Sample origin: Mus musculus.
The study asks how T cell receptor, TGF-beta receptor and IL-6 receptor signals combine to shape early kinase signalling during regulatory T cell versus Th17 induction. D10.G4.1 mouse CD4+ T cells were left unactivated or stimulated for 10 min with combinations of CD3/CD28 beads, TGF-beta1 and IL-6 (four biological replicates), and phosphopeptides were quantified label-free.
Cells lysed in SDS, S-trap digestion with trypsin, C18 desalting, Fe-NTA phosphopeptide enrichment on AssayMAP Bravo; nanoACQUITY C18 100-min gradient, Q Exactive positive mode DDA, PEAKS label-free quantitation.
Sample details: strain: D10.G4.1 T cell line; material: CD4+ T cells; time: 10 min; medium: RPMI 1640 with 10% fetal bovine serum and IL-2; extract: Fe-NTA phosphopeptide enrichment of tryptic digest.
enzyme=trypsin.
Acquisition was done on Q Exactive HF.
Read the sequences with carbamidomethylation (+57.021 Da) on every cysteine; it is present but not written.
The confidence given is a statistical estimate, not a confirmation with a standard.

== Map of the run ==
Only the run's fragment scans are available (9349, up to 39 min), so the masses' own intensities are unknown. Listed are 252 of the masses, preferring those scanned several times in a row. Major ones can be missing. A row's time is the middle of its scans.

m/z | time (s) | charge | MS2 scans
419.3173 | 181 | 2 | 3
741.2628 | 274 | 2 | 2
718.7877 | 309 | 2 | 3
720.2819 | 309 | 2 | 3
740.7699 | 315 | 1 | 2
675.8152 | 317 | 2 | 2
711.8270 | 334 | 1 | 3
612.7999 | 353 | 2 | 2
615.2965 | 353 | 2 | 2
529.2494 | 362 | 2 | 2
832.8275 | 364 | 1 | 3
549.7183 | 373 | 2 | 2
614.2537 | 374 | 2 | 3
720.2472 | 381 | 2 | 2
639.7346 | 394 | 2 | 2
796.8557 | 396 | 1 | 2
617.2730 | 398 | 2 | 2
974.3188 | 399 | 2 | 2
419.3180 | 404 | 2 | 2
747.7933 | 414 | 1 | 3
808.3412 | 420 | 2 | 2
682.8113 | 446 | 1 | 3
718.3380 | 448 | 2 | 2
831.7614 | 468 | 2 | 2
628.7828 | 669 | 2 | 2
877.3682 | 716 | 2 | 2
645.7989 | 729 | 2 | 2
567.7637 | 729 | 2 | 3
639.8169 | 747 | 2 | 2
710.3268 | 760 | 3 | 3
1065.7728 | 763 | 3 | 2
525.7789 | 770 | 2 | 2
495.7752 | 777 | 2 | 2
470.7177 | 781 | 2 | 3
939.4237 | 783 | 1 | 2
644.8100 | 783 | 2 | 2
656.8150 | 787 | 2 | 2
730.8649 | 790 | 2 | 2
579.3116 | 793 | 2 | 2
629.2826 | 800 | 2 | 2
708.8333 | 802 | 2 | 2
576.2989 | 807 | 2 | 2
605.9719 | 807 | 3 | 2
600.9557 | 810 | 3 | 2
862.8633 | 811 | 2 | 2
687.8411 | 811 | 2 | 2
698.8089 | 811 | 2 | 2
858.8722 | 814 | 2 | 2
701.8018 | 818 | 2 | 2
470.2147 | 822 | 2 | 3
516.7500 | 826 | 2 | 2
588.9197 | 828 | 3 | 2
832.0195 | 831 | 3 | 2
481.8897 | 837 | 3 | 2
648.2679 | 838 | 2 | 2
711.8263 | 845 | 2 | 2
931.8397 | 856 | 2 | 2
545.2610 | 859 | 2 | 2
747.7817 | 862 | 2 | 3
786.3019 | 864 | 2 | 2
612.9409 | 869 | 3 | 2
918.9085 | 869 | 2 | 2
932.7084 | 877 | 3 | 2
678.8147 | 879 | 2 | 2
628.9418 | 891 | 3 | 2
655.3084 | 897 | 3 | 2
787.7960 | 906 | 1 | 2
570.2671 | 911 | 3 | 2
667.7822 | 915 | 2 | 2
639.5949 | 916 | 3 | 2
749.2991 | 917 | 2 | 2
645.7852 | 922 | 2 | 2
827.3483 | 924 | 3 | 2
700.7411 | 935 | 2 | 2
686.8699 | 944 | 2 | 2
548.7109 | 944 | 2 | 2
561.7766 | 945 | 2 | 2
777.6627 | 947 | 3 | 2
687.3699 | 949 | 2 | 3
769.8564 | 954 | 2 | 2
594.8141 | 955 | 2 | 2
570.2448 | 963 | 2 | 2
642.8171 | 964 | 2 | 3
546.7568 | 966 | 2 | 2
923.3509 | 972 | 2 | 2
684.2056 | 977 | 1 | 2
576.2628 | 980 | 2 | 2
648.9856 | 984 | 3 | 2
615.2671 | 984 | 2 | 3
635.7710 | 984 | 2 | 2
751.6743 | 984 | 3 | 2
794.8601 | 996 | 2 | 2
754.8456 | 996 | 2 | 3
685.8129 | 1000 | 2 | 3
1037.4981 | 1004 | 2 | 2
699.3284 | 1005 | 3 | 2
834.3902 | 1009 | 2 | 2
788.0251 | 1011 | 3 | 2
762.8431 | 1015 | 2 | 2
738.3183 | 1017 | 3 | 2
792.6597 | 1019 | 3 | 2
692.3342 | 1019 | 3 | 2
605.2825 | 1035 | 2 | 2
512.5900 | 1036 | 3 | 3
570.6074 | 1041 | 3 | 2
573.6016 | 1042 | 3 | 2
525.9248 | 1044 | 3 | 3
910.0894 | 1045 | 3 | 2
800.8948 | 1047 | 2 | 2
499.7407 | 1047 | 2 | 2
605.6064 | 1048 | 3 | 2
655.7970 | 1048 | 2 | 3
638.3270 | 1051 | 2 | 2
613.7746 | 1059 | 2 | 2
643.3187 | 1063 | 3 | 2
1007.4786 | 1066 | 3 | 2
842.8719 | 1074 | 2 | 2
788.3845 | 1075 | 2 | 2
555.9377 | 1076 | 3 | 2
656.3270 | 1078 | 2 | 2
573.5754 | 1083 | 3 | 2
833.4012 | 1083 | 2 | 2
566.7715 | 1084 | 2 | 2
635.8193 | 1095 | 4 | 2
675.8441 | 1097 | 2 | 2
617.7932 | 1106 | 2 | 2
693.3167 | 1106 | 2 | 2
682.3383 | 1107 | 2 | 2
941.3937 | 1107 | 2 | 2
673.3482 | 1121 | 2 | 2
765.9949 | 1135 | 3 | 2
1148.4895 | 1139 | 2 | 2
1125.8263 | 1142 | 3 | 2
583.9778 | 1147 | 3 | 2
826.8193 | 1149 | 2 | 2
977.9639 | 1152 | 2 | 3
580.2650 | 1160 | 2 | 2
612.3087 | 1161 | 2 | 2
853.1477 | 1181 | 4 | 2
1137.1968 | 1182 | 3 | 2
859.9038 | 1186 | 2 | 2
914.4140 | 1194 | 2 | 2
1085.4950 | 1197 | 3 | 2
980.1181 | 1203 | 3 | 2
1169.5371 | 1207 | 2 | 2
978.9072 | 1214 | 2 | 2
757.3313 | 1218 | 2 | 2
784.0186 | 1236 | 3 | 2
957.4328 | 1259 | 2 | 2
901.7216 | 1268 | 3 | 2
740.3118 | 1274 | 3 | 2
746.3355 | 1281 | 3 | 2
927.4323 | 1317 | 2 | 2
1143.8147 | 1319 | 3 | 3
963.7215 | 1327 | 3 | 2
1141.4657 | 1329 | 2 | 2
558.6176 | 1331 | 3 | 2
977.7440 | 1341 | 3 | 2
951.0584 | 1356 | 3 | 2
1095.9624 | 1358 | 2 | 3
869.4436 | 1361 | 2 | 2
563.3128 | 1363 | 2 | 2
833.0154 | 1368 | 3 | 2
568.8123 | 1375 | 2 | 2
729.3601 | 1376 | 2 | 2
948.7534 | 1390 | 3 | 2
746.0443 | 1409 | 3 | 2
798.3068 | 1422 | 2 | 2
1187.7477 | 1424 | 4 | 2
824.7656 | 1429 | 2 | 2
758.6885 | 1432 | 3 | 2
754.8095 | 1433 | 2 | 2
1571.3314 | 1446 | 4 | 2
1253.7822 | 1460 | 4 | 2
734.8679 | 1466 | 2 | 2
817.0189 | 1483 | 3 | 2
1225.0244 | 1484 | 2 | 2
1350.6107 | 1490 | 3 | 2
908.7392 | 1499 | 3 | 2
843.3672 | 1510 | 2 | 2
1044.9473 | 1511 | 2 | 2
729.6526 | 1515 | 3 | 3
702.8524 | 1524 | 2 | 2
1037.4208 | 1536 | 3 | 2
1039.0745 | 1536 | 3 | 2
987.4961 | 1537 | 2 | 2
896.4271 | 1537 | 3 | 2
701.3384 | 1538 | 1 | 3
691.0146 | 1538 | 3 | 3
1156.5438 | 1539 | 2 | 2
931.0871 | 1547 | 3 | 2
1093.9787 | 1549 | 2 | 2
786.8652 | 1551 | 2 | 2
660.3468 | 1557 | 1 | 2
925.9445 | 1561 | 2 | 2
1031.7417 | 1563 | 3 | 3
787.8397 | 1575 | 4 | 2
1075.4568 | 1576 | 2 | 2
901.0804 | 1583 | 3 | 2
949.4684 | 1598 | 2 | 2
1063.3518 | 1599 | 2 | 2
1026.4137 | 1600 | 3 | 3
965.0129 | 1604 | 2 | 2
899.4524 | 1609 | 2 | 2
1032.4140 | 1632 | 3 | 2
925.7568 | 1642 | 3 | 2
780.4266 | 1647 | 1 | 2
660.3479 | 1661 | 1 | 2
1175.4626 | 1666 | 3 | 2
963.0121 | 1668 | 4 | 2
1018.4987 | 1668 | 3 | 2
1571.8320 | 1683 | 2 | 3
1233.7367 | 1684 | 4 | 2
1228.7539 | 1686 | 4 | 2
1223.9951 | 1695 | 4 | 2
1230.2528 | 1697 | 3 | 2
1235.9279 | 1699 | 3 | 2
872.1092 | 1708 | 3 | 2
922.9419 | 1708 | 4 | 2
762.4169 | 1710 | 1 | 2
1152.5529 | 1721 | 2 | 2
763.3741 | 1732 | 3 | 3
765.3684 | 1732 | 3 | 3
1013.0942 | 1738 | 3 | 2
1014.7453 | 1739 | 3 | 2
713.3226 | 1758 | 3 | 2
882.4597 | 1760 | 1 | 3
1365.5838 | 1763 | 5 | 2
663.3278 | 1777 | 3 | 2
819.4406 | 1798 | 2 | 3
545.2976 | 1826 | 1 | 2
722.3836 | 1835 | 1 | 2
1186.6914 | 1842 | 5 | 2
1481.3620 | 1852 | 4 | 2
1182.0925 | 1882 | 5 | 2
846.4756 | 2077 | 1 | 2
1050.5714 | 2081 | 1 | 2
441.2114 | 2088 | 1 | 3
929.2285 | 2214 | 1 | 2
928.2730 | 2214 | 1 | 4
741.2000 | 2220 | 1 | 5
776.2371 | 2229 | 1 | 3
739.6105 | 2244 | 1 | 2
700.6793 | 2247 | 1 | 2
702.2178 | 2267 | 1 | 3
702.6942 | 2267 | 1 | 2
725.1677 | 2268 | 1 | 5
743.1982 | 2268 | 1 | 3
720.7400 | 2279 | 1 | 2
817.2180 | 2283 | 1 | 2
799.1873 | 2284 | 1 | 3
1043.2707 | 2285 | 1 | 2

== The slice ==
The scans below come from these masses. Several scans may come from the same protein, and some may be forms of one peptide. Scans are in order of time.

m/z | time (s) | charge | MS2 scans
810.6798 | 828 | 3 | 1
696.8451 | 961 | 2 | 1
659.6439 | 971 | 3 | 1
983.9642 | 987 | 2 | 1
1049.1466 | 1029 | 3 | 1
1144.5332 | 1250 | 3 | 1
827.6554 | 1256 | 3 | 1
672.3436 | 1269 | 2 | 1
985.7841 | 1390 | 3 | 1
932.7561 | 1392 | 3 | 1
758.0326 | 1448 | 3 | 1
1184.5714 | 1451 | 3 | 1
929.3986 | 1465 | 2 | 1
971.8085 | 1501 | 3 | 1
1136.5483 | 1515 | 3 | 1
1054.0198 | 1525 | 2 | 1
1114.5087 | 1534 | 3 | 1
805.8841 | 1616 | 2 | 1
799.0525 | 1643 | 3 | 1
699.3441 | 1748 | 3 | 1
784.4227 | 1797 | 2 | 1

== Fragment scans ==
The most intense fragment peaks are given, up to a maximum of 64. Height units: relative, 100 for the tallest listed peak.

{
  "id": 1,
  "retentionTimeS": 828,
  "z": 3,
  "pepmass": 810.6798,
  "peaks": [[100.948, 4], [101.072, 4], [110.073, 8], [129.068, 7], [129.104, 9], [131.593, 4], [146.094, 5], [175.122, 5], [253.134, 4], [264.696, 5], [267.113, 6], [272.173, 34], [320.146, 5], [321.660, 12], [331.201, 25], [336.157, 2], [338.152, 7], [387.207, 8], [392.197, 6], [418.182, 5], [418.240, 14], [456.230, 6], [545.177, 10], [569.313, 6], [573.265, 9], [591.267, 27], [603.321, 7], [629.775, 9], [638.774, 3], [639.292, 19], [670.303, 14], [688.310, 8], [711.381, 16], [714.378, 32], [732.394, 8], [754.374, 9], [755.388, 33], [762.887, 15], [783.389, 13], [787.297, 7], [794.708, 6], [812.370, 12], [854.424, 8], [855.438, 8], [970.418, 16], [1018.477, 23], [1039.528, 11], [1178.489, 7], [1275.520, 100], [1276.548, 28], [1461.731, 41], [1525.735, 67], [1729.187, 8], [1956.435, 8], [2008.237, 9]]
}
Rank 1: HEAPSS[Phospho]PLAGQPCGDDQNASPSK
Conf.: fair
Next best: HEAPS[Phospho]SPLAGQPCGDDQNASPSK, speculative
Peak labels under the best match: b6-H3PO4 (591.267) | y3 (331.201) | y10 (1018.477) | b9 (970.418) | y4 (418.240) | internal-PCGDD (545.177) | y12-NH3++ (629.775) | y1-H2O (129.104) | imm. H (110.073) | b7-H3PO4 (688.310) | b3 (338.152) | y11 (1178.489) | y6 (603.321) | b2 (267.113) | b3-H2O (320.146) | imm. Q (101.072)

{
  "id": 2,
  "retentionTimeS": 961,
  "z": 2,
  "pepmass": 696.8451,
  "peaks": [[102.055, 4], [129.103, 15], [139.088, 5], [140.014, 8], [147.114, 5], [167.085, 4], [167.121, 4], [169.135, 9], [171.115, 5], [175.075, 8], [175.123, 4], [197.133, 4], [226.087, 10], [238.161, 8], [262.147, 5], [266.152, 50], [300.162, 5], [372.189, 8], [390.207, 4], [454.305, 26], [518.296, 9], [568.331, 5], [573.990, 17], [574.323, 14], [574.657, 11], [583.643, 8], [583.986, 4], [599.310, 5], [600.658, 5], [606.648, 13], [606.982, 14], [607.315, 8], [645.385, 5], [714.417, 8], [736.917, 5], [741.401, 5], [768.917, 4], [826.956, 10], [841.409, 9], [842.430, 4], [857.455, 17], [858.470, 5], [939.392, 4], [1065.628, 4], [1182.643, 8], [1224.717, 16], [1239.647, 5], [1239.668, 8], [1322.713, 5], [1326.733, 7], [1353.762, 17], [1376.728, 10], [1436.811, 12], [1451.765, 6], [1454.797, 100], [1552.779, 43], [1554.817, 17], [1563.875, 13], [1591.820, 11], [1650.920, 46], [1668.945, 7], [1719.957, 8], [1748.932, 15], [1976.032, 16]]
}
Rank 1: KLS[Phospho]VGGDSDPPLK
Conf.: speculative
Next best: KLSVGGDS[Phospho]DPPLK, speculative
Peak labels under the best match: y4 (454.305) | y1-H2O (129.103) | b9-H3PO4 (841.409) | y1 (147.114) | b9 (939.392)

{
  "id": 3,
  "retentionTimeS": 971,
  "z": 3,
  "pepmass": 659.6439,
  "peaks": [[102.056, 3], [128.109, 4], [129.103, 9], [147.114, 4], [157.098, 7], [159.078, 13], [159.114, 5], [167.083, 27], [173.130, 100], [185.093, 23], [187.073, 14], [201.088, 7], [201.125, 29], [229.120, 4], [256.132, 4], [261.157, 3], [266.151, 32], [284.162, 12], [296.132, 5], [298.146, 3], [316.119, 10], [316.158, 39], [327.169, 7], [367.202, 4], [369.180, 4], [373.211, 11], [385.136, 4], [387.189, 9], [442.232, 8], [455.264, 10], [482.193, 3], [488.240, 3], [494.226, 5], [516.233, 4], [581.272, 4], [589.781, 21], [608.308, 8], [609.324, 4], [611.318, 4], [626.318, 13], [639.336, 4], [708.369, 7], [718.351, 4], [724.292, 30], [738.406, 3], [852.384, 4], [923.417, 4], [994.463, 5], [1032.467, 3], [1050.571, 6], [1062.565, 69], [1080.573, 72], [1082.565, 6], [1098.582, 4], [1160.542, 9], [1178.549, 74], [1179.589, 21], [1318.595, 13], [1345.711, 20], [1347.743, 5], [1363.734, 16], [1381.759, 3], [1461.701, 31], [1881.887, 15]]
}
Rank 1: SLDAEPSVPSAAKPSS[Phospho]PEK
Conf.: good
Peak labels: a2 (173.130) | y11 (1178.549) | y11-H3PO4 (1080.573) | internal-PSV-H2O (266.151) | y14 (1461.701) | y6 (724.292) | b2 (201.125) | internal-PS-H2O (167.083) | internal-PS (185.093) | y11++ (589.781) | y14-H3PO4 (1363.734) | internal-DA (187.073) | internal-SA (159.078) | y6-H3PO4 (626.318) | internal-PSV (284.162) | y3 (373.211) | internal-PSAAK (455.264) | b4 (387.189) | y1-H2O (129.103) | y11-H2O (1160.542) | y4-H3PO4 (442.232) | internal-PSAA (327.169) | internal-AE (201.088) | internal-PS-CO (157.098) | y9 (994.463) | internal-LD (229.120) | y8 (923.417) | y7 (852.384) | internal-PSA (256.132) | y1 (147.114) | b5 (516.233) | y11-NH3++ (581.272) | b4-H2O (369.180) | imm. E (102.056) | a5 (488.240)

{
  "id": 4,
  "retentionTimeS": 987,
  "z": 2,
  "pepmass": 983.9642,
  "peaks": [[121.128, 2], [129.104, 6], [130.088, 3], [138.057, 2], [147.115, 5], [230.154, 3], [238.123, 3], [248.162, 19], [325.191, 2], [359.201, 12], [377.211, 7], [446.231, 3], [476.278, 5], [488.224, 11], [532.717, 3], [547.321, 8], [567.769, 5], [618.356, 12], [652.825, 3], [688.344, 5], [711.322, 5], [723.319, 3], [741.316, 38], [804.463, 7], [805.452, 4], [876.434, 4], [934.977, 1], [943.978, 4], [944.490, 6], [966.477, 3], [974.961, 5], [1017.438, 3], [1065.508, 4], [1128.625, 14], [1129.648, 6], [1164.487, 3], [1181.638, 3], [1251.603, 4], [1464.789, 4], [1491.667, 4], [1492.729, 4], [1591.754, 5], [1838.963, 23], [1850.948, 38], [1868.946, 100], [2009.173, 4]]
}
Rank 1: SEDRPSS[Phospho]PQVSVAAVETK
Conf.: fair
Next best: SEDRPS[Phospho]SPQVSVAAVETK, speculative
Peak labels under the best match: b7-H3PO4 (741.316) | y2 (248.162) | y11 (1128.625) | y3-H2O (359.201) | y6 (618.356) | b4 (488.224) | y5 (547.321) | y3 (377.211) | y8 (804.463) | y1-H2O (129.104) | parent-H2O++ (974.961) | y1 (147.115) | y4 (476.278) | b12-H3PO4 (1251.603) | b10-H3PO4 (1065.508) | b14 (1491.667) | b9++ (532.717) | y2-H2O (230.154) | y1-NH3 (130.088) | internal-PQV (325.191) | parent-H3PO4++ (934.977)

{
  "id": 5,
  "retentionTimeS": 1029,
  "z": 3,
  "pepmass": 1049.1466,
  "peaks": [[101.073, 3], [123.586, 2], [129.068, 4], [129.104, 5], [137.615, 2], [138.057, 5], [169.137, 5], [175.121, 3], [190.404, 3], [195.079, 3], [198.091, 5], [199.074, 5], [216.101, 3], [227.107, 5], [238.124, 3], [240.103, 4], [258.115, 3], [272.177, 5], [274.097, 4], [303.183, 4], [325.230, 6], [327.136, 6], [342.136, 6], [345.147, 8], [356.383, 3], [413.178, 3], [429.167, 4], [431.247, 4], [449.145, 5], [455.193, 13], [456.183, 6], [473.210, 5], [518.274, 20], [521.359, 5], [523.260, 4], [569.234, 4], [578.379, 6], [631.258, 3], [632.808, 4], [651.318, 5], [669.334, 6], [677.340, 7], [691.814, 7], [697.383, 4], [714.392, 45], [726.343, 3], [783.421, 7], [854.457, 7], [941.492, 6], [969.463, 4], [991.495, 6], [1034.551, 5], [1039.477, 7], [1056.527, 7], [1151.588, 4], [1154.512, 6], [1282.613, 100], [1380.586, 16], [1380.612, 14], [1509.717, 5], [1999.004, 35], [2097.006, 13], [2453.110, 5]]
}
Rank 1: QSEQPVKPVGPVM[Oxidation]DDAAPEDSAS[Phospho]PVSQQR
Conf.: good
Peak labels: y12-H3PO4 (1282.613) | y6 (714.392) | y4 (518.274) | y12 (1380.586) | b4-H2O (455.193) | b3 (345.147) | y7-H3PO4 (783.421) | y9 (1039.477) | y13-H3PO4++ (677.340) | y8-H3PO4 (854.457) | y10-H3PO4 (1056.527) | b4-NH3 (456.183) | y9-H3PO4 (941.492) | internal-PED (342.136) | y10 (1154.512) | b6 (669.334) | b3-H2O (327.136) | internal-PE (227.107) | b6-H2O (651.318) | b4 (473.210) | b2-H2O (198.091) | b2-NH3 (199.074) | y10-NH3++ (569.234) | internal-PEDS (429.167) | y3 (431.247) | y2 (303.183) | y6-NH3 (697.383) | b2 (216.101) | y1 (175.121) | a1 (101.073)

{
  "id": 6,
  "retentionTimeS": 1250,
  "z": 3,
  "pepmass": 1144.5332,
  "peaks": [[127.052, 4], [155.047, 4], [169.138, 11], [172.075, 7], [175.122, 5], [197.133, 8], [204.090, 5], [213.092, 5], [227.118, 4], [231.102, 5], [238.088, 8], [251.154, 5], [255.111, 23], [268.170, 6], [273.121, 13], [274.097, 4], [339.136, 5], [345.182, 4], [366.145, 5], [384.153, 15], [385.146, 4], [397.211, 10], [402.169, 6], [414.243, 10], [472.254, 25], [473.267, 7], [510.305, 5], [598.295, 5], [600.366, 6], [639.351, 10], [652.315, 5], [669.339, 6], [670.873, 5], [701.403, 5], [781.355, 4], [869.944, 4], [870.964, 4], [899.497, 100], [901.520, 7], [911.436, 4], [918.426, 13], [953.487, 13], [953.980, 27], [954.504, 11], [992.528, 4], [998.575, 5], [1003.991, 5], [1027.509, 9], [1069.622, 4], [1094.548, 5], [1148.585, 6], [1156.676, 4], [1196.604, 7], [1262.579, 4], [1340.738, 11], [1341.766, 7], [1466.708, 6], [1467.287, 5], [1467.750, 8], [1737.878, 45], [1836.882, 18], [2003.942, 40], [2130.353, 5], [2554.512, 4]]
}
Rank 1: GNTEPVAELEATTDPAPCAS[Phospho]PSSAVPTTKPAER
Conf.: good
Peak labels: y8 (899.497) | y17-H3PO4 (1737.878) | y19 (2003.942) | y19-H3PO4++ 13C (953.980) | y4 (472.254) | b3-H2O (255.111) | b4-H2O (384.153) | y19-H3PO4++ (953.487) | b3 (273.121) | y17++ (918.426) | y13 (1340.738) | internal-PV-CO (169.138) | internal-EPVA (397.211) | internal-PV (197.133) | b2 (172.075) | b4 (402.169) | y29-H3PO4++ (1466.708) | internal-PVA (268.170) | b7 (669.339) | internal-TE (231.102) | y9 (998.575) | internal-DP (213.092) | y1 (175.122) | y13++ (670.873) | y6 (701.403) | b6 (598.295) | b4-NH3 (385.146) | b9 (911.436) | y15-NH3++ (781.355) | y10 (1069.622) | b2-NH3 (155.047) | internal-SSAV (345.182)

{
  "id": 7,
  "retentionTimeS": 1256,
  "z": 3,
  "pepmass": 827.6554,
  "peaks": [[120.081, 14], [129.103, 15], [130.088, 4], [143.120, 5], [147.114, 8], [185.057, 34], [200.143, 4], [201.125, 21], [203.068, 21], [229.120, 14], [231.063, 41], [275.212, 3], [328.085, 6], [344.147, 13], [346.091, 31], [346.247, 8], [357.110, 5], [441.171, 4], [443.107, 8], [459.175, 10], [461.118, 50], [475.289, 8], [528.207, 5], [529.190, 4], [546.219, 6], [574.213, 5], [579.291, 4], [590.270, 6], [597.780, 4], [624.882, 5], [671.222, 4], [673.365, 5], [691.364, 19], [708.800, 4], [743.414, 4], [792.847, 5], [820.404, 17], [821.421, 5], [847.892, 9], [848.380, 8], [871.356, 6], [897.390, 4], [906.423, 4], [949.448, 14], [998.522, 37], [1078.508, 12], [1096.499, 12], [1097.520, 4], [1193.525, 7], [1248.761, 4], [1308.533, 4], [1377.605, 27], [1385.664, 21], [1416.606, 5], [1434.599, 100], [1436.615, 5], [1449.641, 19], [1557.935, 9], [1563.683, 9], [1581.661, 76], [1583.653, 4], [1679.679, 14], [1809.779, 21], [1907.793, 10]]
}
Rank 1: DDDDIDLFGS[Phospho]DDEEESEEAKK
Conf.: firm
Peak labels: y13-H3PO4 (1434.599) | y14-H3PO4 (1581.661) | b4 (461.118) | b2 (231.063) | b3 (346.091) | internal-DI-CO (201.125) | y16-H3PO4 (1809.779) | a2 (203.068) | y6 (691.364) | y7 (820.404) | y1-H2O (129.103) | imm. F (120.081) | internal-DI (229.120) | y8 (949.448) | internal-DDI (344.147) | y9 (1078.508) | internal-DDDI (459.175) | y15-H3PO4++ (847.892) | b4-H2O (443.107) | y4 (475.289) | y1 (147.114) | y3 (346.247) | y10 (1193.525) | b3-H2O (328.085) | b5 (574.213) | y6-H2O (673.365) | y11 (1308.533) | y1-NH3 (130.088) | internal-AK (200.143) | b6-H2O (671.222) | y2 (275.212)

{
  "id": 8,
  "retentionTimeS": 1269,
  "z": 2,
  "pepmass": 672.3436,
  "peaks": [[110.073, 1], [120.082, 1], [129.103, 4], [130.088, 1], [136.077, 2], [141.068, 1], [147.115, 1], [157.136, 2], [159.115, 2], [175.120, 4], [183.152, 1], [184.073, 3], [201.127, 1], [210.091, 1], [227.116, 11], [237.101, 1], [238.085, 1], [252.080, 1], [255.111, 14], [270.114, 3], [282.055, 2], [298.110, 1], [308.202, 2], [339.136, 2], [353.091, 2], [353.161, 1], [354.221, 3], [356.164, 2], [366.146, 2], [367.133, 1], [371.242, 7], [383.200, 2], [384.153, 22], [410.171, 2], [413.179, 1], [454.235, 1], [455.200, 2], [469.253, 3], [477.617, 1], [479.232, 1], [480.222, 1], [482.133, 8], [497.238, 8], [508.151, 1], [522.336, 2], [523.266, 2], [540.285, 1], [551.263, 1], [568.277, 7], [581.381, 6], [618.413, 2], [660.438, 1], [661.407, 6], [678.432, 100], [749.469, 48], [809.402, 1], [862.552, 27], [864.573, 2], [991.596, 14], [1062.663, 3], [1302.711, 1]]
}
Rank 1: NS[Phospho]AEIAPPLPVR
Conf.: firm
Peak labels: y6 (678.432) | y7 (749.469) | y8 (862.552) | b4-H3PO4 (384.153) | y9 (991.596) | b3-H3PO4 (255.111) | b5-H3PO4 (497.238) | b4 (482.133) | b6-H3PO4 (568.277) | y3 (371.242) | y6-NH3 (661.407) | y5 (581.381) | y1 (175.120) | b2-H3PO4 (184.073) | b3 (353.091)

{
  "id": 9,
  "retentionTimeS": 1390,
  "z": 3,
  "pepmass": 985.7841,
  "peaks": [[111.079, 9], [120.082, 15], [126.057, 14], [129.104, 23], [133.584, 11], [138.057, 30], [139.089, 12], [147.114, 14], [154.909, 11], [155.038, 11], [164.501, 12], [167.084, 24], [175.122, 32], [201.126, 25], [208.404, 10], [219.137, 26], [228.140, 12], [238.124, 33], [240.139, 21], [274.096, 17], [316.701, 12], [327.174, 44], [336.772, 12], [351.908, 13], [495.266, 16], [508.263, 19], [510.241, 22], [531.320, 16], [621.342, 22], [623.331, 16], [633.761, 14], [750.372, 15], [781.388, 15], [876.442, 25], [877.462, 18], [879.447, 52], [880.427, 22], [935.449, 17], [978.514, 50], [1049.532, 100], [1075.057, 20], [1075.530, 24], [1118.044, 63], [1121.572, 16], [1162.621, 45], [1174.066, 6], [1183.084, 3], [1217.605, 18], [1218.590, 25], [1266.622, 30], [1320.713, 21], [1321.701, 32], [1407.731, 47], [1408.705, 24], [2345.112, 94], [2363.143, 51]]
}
Rank 1: ISGS[Phospho]PAQSSCQVEHSSALAVEELGFER
Conf.: tentative
Peak labels: y9 (1049.532) | y21-H2O (2345.112) | y20++ (1118.044) | y21 (2363.143) | y8 (978.514) | y13 (1407.731) | y10 (1162.621) | b4-H3PO4 (327.174) | y1 (175.122) | b2 (201.126) | y5 (621.342) | y12 (1320.713) | b3-H2O (240.139) | y4 (508.263) | y22++ (1217.605) | b6-H3PO4 (495.266) | b7-H3PO4 (623.331) | y6 (750.372) | imm. F (120.082)

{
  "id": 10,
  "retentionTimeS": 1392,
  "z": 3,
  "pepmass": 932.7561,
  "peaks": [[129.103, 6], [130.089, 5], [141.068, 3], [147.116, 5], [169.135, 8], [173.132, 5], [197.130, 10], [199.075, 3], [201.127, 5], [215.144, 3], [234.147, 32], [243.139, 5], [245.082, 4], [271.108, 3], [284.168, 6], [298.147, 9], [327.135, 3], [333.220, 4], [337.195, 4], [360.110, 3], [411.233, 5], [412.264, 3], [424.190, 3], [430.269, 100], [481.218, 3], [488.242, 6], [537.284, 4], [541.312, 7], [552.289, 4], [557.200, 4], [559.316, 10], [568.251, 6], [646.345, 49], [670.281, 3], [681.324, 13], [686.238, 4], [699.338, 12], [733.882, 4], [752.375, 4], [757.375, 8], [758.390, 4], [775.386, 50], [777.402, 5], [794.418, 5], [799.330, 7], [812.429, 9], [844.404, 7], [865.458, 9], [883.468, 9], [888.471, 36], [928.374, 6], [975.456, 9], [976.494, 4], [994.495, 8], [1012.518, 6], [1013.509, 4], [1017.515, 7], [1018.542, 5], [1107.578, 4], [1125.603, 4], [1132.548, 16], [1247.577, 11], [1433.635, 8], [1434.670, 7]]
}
Rank 1: LSGSGPAELAELS[Phospho]AGEDDELESEPVSK
Conf.: firm
Peak labels: y4 (430.269) | y7 (775.386) | y6 (646.345) | y8 (888.471) | y2 (234.147) | y10 (1132.548) | b8-H2O (681.324) | b8 (699.338) | y11 (1247.577) | y5 (559.316) | internal-PV (197.130) | b9 (812.429) | b10-H2O (865.458) | b10 (883.468) | y7-H2O (757.375) | b11-H2O (994.495) | internal-PV-CO (169.135) | y13 (1433.635) | y5-H2O (541.312) | y9 (1017.515) | y1-H2O (129.103) | b11 (1012.518) | a2 (173.132) | y1 (147.116) | b2 (201.127) | y1-NH3 (130.089) | b9-H2O (794.418) | y3 (333.220) | b12 (1125.603) | b12-H2O (1107.578) | b7-H2O (552.289) | internal-EDD (360.110) | y4-H2O (412.264)

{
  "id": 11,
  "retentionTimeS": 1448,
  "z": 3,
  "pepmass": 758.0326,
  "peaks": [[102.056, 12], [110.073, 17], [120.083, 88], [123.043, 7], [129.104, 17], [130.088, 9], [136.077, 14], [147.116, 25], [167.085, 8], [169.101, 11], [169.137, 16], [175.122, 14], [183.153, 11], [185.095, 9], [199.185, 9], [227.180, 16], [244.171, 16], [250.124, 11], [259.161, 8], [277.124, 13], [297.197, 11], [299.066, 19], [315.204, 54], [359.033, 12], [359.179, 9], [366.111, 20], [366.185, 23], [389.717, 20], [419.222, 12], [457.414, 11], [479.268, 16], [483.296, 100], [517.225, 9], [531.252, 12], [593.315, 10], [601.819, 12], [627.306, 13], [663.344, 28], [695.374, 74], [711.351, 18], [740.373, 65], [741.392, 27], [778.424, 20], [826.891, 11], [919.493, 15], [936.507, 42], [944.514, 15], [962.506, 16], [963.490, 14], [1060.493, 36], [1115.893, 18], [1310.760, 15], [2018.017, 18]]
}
Rank 1: LDHINFPVFEPST[Phospho]PDPAPAK
Conf.: good
Peak labels: y5 (483.296) | imm. F (120.083) | y7 (695.374) | b6 (740.373) | y3 (315.204) | b8 (936.507) | y10 (1060.493) | y1 (147.116) | b3 (366.185) | y8-H3PO4++ (389.717) | y8-H3PO4 (778.424) | internal-PST[Phospho] (366.111) | imm. H (110.073) | y1-H2O (129.104) | y10-H3PO4 (962.506) | b4 (479.268) | b8-NH3 (919.493) | internal-FE (277.124) | b7++ (419.222) | imm. E (102.056) | internal-PA (169.101) | y3-H2O (297.197) | b5 (593.315) | y1-NH3 (130.088) | internal-PS (185.095) | internal-PS-H2O (167.085)

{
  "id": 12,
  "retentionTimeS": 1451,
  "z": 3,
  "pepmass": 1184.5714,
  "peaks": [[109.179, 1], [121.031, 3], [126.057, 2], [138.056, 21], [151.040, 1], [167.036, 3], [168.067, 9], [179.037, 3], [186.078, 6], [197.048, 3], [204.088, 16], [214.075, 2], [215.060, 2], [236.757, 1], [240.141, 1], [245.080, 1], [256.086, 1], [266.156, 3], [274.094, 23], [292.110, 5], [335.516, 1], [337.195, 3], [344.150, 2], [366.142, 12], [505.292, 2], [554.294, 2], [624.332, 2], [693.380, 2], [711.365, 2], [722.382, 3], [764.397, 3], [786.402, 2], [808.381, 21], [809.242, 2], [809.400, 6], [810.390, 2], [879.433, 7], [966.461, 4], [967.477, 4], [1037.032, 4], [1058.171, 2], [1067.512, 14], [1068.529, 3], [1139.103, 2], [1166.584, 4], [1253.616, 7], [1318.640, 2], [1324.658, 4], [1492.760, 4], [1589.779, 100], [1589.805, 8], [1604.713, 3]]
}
Rank 1: DEVVS[Phospho]PLPSALQGSSGSLSAPPAASVTSAPSTSSSSR
Conf.: tentative
Next best: DEVVSPLPSALQGSSGSLS[Phospho]APPAASVTSAPSTSSSSR, speculative; DEVVSPLPS[Phospho]ALQGSSGSLSAPPAASVTSAPSTSSSSR, speculative; DEVVSPLPSALQGS[Phospho]SGSLSAPPAASVTSAPSTSSSSR, speculative
Peak labels under the best match: y8 (808.381) | y11 (1067.512) | y17 (1589.805) | y13 (1253.616) | y9 (879.433) | y10 (966.461) | y12 (1166.584) | y14 (1324.658) | y16 (1492.760) | b7-H3PO4 (722.382) | internal-APP (266.156) | internal-APPA (337.195) | b3 (344.150) | y17-H2O++ (786.402) | b2 (245.080)

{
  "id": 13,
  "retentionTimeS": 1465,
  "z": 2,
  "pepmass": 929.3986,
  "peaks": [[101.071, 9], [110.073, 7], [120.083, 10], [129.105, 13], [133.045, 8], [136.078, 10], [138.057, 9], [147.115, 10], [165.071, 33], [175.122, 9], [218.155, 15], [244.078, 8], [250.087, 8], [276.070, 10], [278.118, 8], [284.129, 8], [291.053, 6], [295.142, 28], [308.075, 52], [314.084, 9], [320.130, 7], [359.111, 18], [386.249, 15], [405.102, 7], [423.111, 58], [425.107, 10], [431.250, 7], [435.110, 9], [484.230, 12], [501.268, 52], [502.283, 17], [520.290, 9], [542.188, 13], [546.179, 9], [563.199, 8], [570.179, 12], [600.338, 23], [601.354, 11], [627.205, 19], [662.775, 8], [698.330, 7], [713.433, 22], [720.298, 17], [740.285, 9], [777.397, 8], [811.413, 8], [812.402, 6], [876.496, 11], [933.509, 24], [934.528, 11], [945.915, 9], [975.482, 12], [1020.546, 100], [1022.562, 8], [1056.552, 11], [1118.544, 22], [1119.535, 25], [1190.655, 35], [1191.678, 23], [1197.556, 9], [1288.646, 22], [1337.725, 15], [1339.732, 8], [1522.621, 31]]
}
Rank 1: M[Oxidation]CDFGISGYLVDS[Phospho]VAK
Conf.: firm
Peak labels: y10-H3PO4 (1020.546) | b2 (308.075) | y5-H3PO4 (501.268) | y12-H3PO4 (1190.655) | y9-H3PO4 (933.509) | y6-H3PO4 (600.338) | y7-H3PO4 (713.433) | y13-H3PO4 (1337.725) | b4 (570.179) | y8-H3PO4 (876.496) | imm. F (120.083) | y1 (147.115) | imm. Y (136.078) | b6 (740.285)

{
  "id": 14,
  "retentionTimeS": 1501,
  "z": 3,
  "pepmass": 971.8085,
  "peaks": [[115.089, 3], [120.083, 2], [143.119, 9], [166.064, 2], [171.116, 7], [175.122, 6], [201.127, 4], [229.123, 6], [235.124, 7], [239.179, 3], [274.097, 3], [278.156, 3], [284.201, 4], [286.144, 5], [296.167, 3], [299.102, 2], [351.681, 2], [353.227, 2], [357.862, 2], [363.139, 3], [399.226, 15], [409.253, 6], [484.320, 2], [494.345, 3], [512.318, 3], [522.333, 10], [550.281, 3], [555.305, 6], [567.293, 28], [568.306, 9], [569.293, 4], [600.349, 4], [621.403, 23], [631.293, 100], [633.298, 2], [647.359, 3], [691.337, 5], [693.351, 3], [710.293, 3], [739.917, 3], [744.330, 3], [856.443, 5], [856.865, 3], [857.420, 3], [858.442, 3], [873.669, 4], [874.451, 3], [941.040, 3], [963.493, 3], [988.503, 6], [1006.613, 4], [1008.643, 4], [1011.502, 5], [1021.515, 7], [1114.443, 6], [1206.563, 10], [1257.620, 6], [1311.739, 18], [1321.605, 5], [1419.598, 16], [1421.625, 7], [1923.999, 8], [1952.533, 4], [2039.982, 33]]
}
Rank 1: GIIDLTNM[Oxidation]PPTILVPHAGGTST[Phospho]PPM[Oxidation]DR
Conf.: tentative
Next best: GIIDLTNM[Oxidation]PPTILVPHAGGTS[Phospho]TPPM[Oxidation]DR, speculative; GIIDLTNM[Oxidation]PPTILVPHAGGT[Phospho]STPPM[Oxidation]DR, speculative
Peak labels under the best match: y5 (631.293) | y19 (2039.982) | y5-CH4SO (567.293) | internal-PPTILV (621.403) | y13 (1419.598) | b4 (399.226) | internal-PPTIL (522.333) | a2 (143.119) | b2 (171.116) | internal-PH (235.124) | internal-ID (229.123) | internal-PPTI (409.253) | y10 (1114.443) | y1 (175.122) | b8-H2O (856.443) | y13-H3PO4 (1321.605) | y19-H2O++ (1011.502) | b3 (284.201) | internal-ID-CO (201.127) | b5 (512.318) | b8-NH3 (857.420) | b8 (874.451) | internal-PPT (296.167) | y13++ (710.293) | internal-PPT-H2O (278.156) | internal-TNM[Oxidation] (363.139) | a5 (484.320)

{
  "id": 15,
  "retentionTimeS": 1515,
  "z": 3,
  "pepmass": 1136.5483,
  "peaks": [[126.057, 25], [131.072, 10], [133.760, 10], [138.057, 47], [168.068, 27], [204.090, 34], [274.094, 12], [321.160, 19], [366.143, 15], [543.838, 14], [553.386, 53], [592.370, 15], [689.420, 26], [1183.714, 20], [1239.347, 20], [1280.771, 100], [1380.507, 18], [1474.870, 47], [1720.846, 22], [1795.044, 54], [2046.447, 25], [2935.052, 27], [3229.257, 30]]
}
Rank 1: YSVHS[Phospho]IDTAATSTTPPGS[Phospho]PPPPPPLPEPPVLK
Conf.: speculative
Next best: YS[Phospho]VHSIDTAATSTTPPGS[Phospho]PPPPPPLPEPPVLK, speculative; YSVHSIDTAATS[Phospho]TTPPGS[Phospho]PPPPPPLPEPPVLK, speculative; YSVHSIDTAATSTT[Phospho]PPGS[Phospho]PPPPPPLPEPPVLK, speculative
Peak labels under the best match: y12 (1280.771) | y18-H3PO4 (1795.044) | y5 (553.386) | y14 (1474.870) | y13++ (689.420) | y11 (1183.714) | y11++ (592.370) | y10++ (543.838)

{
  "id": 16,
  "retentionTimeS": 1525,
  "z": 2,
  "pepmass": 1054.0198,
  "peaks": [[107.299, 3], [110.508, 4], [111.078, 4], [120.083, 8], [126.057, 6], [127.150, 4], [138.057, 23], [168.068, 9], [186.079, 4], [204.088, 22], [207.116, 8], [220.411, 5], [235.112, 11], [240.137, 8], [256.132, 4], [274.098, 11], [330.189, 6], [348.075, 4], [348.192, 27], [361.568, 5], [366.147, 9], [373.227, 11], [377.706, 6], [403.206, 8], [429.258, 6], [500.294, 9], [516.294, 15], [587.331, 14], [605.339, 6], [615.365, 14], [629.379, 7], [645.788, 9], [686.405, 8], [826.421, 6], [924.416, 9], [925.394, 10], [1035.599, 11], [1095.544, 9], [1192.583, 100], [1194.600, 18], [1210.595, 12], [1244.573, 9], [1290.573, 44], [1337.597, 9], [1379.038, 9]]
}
Rank 1: SFLVASVLPGPDGNVNS[Phospho]PTR
Conf.: good
Peak labels: y12-H3PO4 (1192.583) | y12 (1290.573) | b6-H2O (587.331) | y3 (373.227) | b2 (235.112) | y12++ (645.788) | y8 (924.416) | y11-H3PO4 (1095.544) | b5-H2O (500.294) | imm. F (120.083) | b7-H2O (686.405) | a2 (207.116) | b6 (605.339) | b4-H2O (429.258) | b3-H2O (330.189)

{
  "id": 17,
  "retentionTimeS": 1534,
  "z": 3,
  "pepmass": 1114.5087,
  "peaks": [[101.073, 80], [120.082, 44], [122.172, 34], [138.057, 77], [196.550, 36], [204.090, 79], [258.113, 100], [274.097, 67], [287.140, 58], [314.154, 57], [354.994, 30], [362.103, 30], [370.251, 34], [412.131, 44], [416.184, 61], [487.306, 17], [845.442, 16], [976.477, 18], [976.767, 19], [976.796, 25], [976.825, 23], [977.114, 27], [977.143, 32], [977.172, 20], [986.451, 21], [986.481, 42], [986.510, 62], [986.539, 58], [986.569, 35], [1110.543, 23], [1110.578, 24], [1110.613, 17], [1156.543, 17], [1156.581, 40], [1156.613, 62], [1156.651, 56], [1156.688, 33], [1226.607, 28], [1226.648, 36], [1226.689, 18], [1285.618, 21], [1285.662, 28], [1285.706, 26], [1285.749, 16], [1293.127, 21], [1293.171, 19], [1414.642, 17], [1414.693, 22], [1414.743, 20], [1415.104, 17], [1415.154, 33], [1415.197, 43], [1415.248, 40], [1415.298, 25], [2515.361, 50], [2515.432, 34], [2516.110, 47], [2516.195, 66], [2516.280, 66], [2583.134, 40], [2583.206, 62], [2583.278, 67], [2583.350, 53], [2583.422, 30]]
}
Rank 1: ASQEPFS[Phospho]PAEDVM[Oxidation]ETDLLEGLAANQDRPSK
Conf.: tentative
Next best: ASQEPFSPAEDVM[Oxidation]ET[Phospho]DLLEGLAANQDRPSK, speculative
Peak labels under the best match: imm. Q (101.073) | y11 (1156.613) | y9 (986.510) | b4 (416.184) | b3 (287.140) | imm. F (120.082) | y25++ (1415.154) | y12 (1285.662) | y26-H3PO4++ (1414.693) | y4 (487.306)

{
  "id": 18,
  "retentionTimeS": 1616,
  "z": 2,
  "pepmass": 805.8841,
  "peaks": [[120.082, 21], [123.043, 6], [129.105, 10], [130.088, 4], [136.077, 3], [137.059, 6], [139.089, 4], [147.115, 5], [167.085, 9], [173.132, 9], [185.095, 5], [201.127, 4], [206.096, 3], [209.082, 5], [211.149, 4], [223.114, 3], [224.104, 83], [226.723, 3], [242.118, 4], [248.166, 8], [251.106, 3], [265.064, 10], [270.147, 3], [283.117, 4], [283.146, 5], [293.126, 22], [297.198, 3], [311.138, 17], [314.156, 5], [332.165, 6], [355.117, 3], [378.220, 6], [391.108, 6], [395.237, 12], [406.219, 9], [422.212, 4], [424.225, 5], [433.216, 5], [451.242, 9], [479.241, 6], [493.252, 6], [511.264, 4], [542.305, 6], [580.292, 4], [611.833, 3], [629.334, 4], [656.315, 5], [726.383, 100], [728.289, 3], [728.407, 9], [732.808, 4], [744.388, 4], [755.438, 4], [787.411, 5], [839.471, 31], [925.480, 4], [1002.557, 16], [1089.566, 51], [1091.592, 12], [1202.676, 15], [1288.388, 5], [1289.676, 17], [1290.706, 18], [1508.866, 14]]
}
Rank 1: S[Phospho]PGSISYLPSFFTK
Conf.: firm
Peak labels: y6 (726.383) | b3-H3PO4 (224.104) | y9 (1089.566) | y7 (839.471) | imm. F (120.082) | b4-H3PO4 (311.138) | y11 (1289.676) | y10 (1202.676) | y3 (395.237) | b2 (265.064) | b2-H3PO4 (167.085) | y2 (248.166) | y8-NH3++ (493.252) | b4-H2O (391.108) | y4 (542.305) | y1 (147.115) | b8-H3PO4 (787.411) | internal-PS (185.095) | b5-H3PO4 (424.225) | y1-NH3 (130.088) | y5 (629.334) | imm. Y (136.077) | internal-SY (251.106)

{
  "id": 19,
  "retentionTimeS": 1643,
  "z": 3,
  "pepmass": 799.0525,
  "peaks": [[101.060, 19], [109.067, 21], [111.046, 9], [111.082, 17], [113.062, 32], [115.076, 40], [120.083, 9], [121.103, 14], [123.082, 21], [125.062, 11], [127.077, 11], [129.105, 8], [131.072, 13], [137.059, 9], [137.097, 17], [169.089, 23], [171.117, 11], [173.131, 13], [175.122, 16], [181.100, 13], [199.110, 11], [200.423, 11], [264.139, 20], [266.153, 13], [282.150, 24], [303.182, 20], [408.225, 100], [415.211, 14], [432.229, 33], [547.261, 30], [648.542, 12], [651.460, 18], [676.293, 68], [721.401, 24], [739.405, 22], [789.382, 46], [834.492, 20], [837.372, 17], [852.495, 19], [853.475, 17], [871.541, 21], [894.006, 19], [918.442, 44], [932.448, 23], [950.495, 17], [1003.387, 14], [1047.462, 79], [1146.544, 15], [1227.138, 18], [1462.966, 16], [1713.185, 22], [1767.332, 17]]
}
Rank 1: TPS[Phospho]VTSLALPTTVEELEDEGAR
Conf.: speculative
Next best: TPSVTS[Phospho]LALPTTVEELEDEGAR, speculative; T[Phospho]PSVTSLALPTTVEELEDEGAR, speculative; TPSVT[Phospho]SLALPTTVEELEDEGAR, speculative
Peak labels under the best match: y9 (1047.462) | y6 (676.293) | y7 (789.382) | y8 (918.442) | y4 (432.229) | y5 (547.261) | b9-H2O (932.448) | b8-H3PO4 (739.405) | y3 (303.182) | b9-H3PO4 (852.495) | b8 (837.372) | y1 (175.122) | y10 (1146.544) | b2-H2O (181.100) | b2 (199.110) | a2 (171.117)

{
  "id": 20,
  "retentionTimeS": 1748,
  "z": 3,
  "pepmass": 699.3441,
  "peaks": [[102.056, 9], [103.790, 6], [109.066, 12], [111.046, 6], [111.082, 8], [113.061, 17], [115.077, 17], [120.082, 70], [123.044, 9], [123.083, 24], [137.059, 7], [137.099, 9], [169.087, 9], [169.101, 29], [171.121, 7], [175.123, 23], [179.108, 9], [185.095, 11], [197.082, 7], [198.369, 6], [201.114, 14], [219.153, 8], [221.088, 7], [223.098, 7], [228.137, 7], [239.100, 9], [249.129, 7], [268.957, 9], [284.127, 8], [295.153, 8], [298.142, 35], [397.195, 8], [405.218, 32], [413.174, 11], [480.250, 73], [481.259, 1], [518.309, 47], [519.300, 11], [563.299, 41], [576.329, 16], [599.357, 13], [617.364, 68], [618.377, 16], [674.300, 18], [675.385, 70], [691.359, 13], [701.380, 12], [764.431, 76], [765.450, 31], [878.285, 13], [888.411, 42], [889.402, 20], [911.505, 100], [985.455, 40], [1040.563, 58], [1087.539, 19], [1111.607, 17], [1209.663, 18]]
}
Rank 1: VQT[Phospho]PPAVDPAEFFVLTER
Conf.: good
Peak labels: y7 (911.505) | y6 (764.431) | internal-PPAVD (480.250) | b7-H3PO4 (675.385) | imm. F (120.082) | y5 (617.364) | y8 (1040.563) | b8 (888.411) | y15+++ (563.299) | b9 (985.455) | internal-PAE (298.142) | y3 (405.218) | y1 (175.123) | b11-H3PO4 (1087.539) | b6 (674.300) | y9 (1111.607) | b6-H3PO4 (576.329) | y5-H2O (599.357) | imm. E (102.056) | internal-DPA (284.127) | b2 (228.137)

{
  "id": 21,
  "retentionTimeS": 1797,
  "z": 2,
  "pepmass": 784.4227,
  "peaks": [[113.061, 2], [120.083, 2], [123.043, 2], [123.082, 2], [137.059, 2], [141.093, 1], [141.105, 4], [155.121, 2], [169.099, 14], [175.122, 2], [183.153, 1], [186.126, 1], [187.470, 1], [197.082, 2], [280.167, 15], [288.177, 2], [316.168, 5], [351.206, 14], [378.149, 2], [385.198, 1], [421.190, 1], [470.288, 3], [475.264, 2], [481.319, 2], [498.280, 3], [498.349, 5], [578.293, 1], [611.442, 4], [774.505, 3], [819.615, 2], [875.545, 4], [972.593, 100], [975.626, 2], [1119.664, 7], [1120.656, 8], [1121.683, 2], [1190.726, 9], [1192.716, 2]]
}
Rank 1: S[Phospho]LPAFPTYLPLIR
Conf.: firm
Peak labels: y8 (972.593) | b3-H3PO4 (280.167) | internal-PA (169.099) | b4-H3PO4 (351.206) | y10 (1190.726) | y9 (1119.664) | internal-PAF (316.168) | y4 (498.349) | y7 (875.545) | internal-PA-CO (141.105) | y5 (611.442) | y6 (774.505) | b5-H3PO4 (498.280) | imm. F (120.083) | y4-NH3 (481.319) | b3 (378.149) | internal-PTYL (475.264) | y1 (175.122)

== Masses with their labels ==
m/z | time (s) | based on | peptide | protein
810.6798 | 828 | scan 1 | HEAPSS[Phospho]PLAGQPCGDDQNASPSK (site uncertain) | a variant or close relative of Ncor1
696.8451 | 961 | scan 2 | KLS[Phospho]VGGDSDPPLK (only a guess) | Zc3h11a, if the peptide is right
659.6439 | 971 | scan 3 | SLDAEPSVPSAAKPSS[Phospho]PEK | Pogz
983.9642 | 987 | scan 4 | SEDRPSS[Phospho]PQVSVAAVETK (site uncertain) | Tp53bp1
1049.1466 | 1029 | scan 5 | QSEQPVKPVGPVM[Oxidation]DDAAPEDSAS[Phospho]PVSQQR | Tp53bp1
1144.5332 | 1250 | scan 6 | GNTEPVAELEATTDPAPCAS[Phospho]PSSAVPTTKPAER | Ncor1
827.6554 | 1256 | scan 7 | DDDDIDLFGS[Phospho]DDEEESEEAKK | Eef1b
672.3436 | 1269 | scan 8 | NS[Phospho]AEIAPPLPVR | Dock5
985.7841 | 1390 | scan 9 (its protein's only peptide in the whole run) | ISGS[Phospho]PAQSSCQVEHSSALAVEELGFER (uncertain) | Mindy3, if the peptide is right (rests on one peptide)
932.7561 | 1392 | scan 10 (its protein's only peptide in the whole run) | LSGSGPAELAELS[Phospho]AGEDDELESEPVSK | Arhgap9 (rests on one peptide)
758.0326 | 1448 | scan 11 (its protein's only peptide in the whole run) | LDHINFPVFEPST[Phospho]PDPAPAK | Smg8 (rests on one peptide)
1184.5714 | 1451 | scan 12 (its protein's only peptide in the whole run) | DEVVS[Phospho]PLPSALQGSSGSLSAPPAASVTSAPSTSSSSR (uncertain) | Mepce, if the peptide is right (rests on one peptide)
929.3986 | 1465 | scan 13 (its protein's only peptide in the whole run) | M[Oxidation]CDFGISGYLVDS[Phospho]VAK | Map2k6 (or a close relative) (rests on one peptide)
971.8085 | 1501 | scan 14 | GIIDLTNM[Oxidation]PPTILVPHAGGTST[Phospho]PPM[Oxidation]DR (site uncertain) | Ncor1
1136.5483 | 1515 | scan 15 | YSVHS[Phospho]IDTAATSTTPPGS[Phospho]PPPPPPLPEPPVLK (only a guess) | Dido1, if the peptide is right
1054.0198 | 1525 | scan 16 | SFLVASVLPGPDGNVNS[Phospho]PTR | Pogz
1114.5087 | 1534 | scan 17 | ASQEPFS[Phospho]PAEDVM[Oxidation]ETDLLEGLAANQDRPSK (only a guess) | Tp53bp1, if the peptide is right
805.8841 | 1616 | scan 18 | S[Phospho]PGSISYLPSFFTK | Ncor1
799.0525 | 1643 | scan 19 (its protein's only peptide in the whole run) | TPS[Phospho]VTSLALPTTVEELEDEGAR (site uncertain) | Utp14a (rests on one peptide)
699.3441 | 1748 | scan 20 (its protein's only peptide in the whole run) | VQT[Phospho]PPAVDPAEFFVLTER | Mrps26 (rests on one peptide)
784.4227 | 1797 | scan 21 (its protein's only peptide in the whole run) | S[Phospho]LPAFPTYLPLIR | Lyst (rests on one peptide)

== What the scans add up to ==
- Scans 1, 6, 14 and 18: 4 peptides of Nuclear receptor corepressor 1 (Ncor1, Q60974) or of its close relatives.
- Scans 3 and 16: 2 peptides of Pogo transposable element with ZNF domain (Pogz, Q8BZH4). These scans cover residues 407-425 and 1318-1337 of its 1409 residues.
- Scans 4 and 5: 2 peptides of TP53-binding protein 1 (Tp53bp1, P70399). These scans cover residues 262-279 and 1074-1102 of its 1969 residues. Scan 17 may belong here too.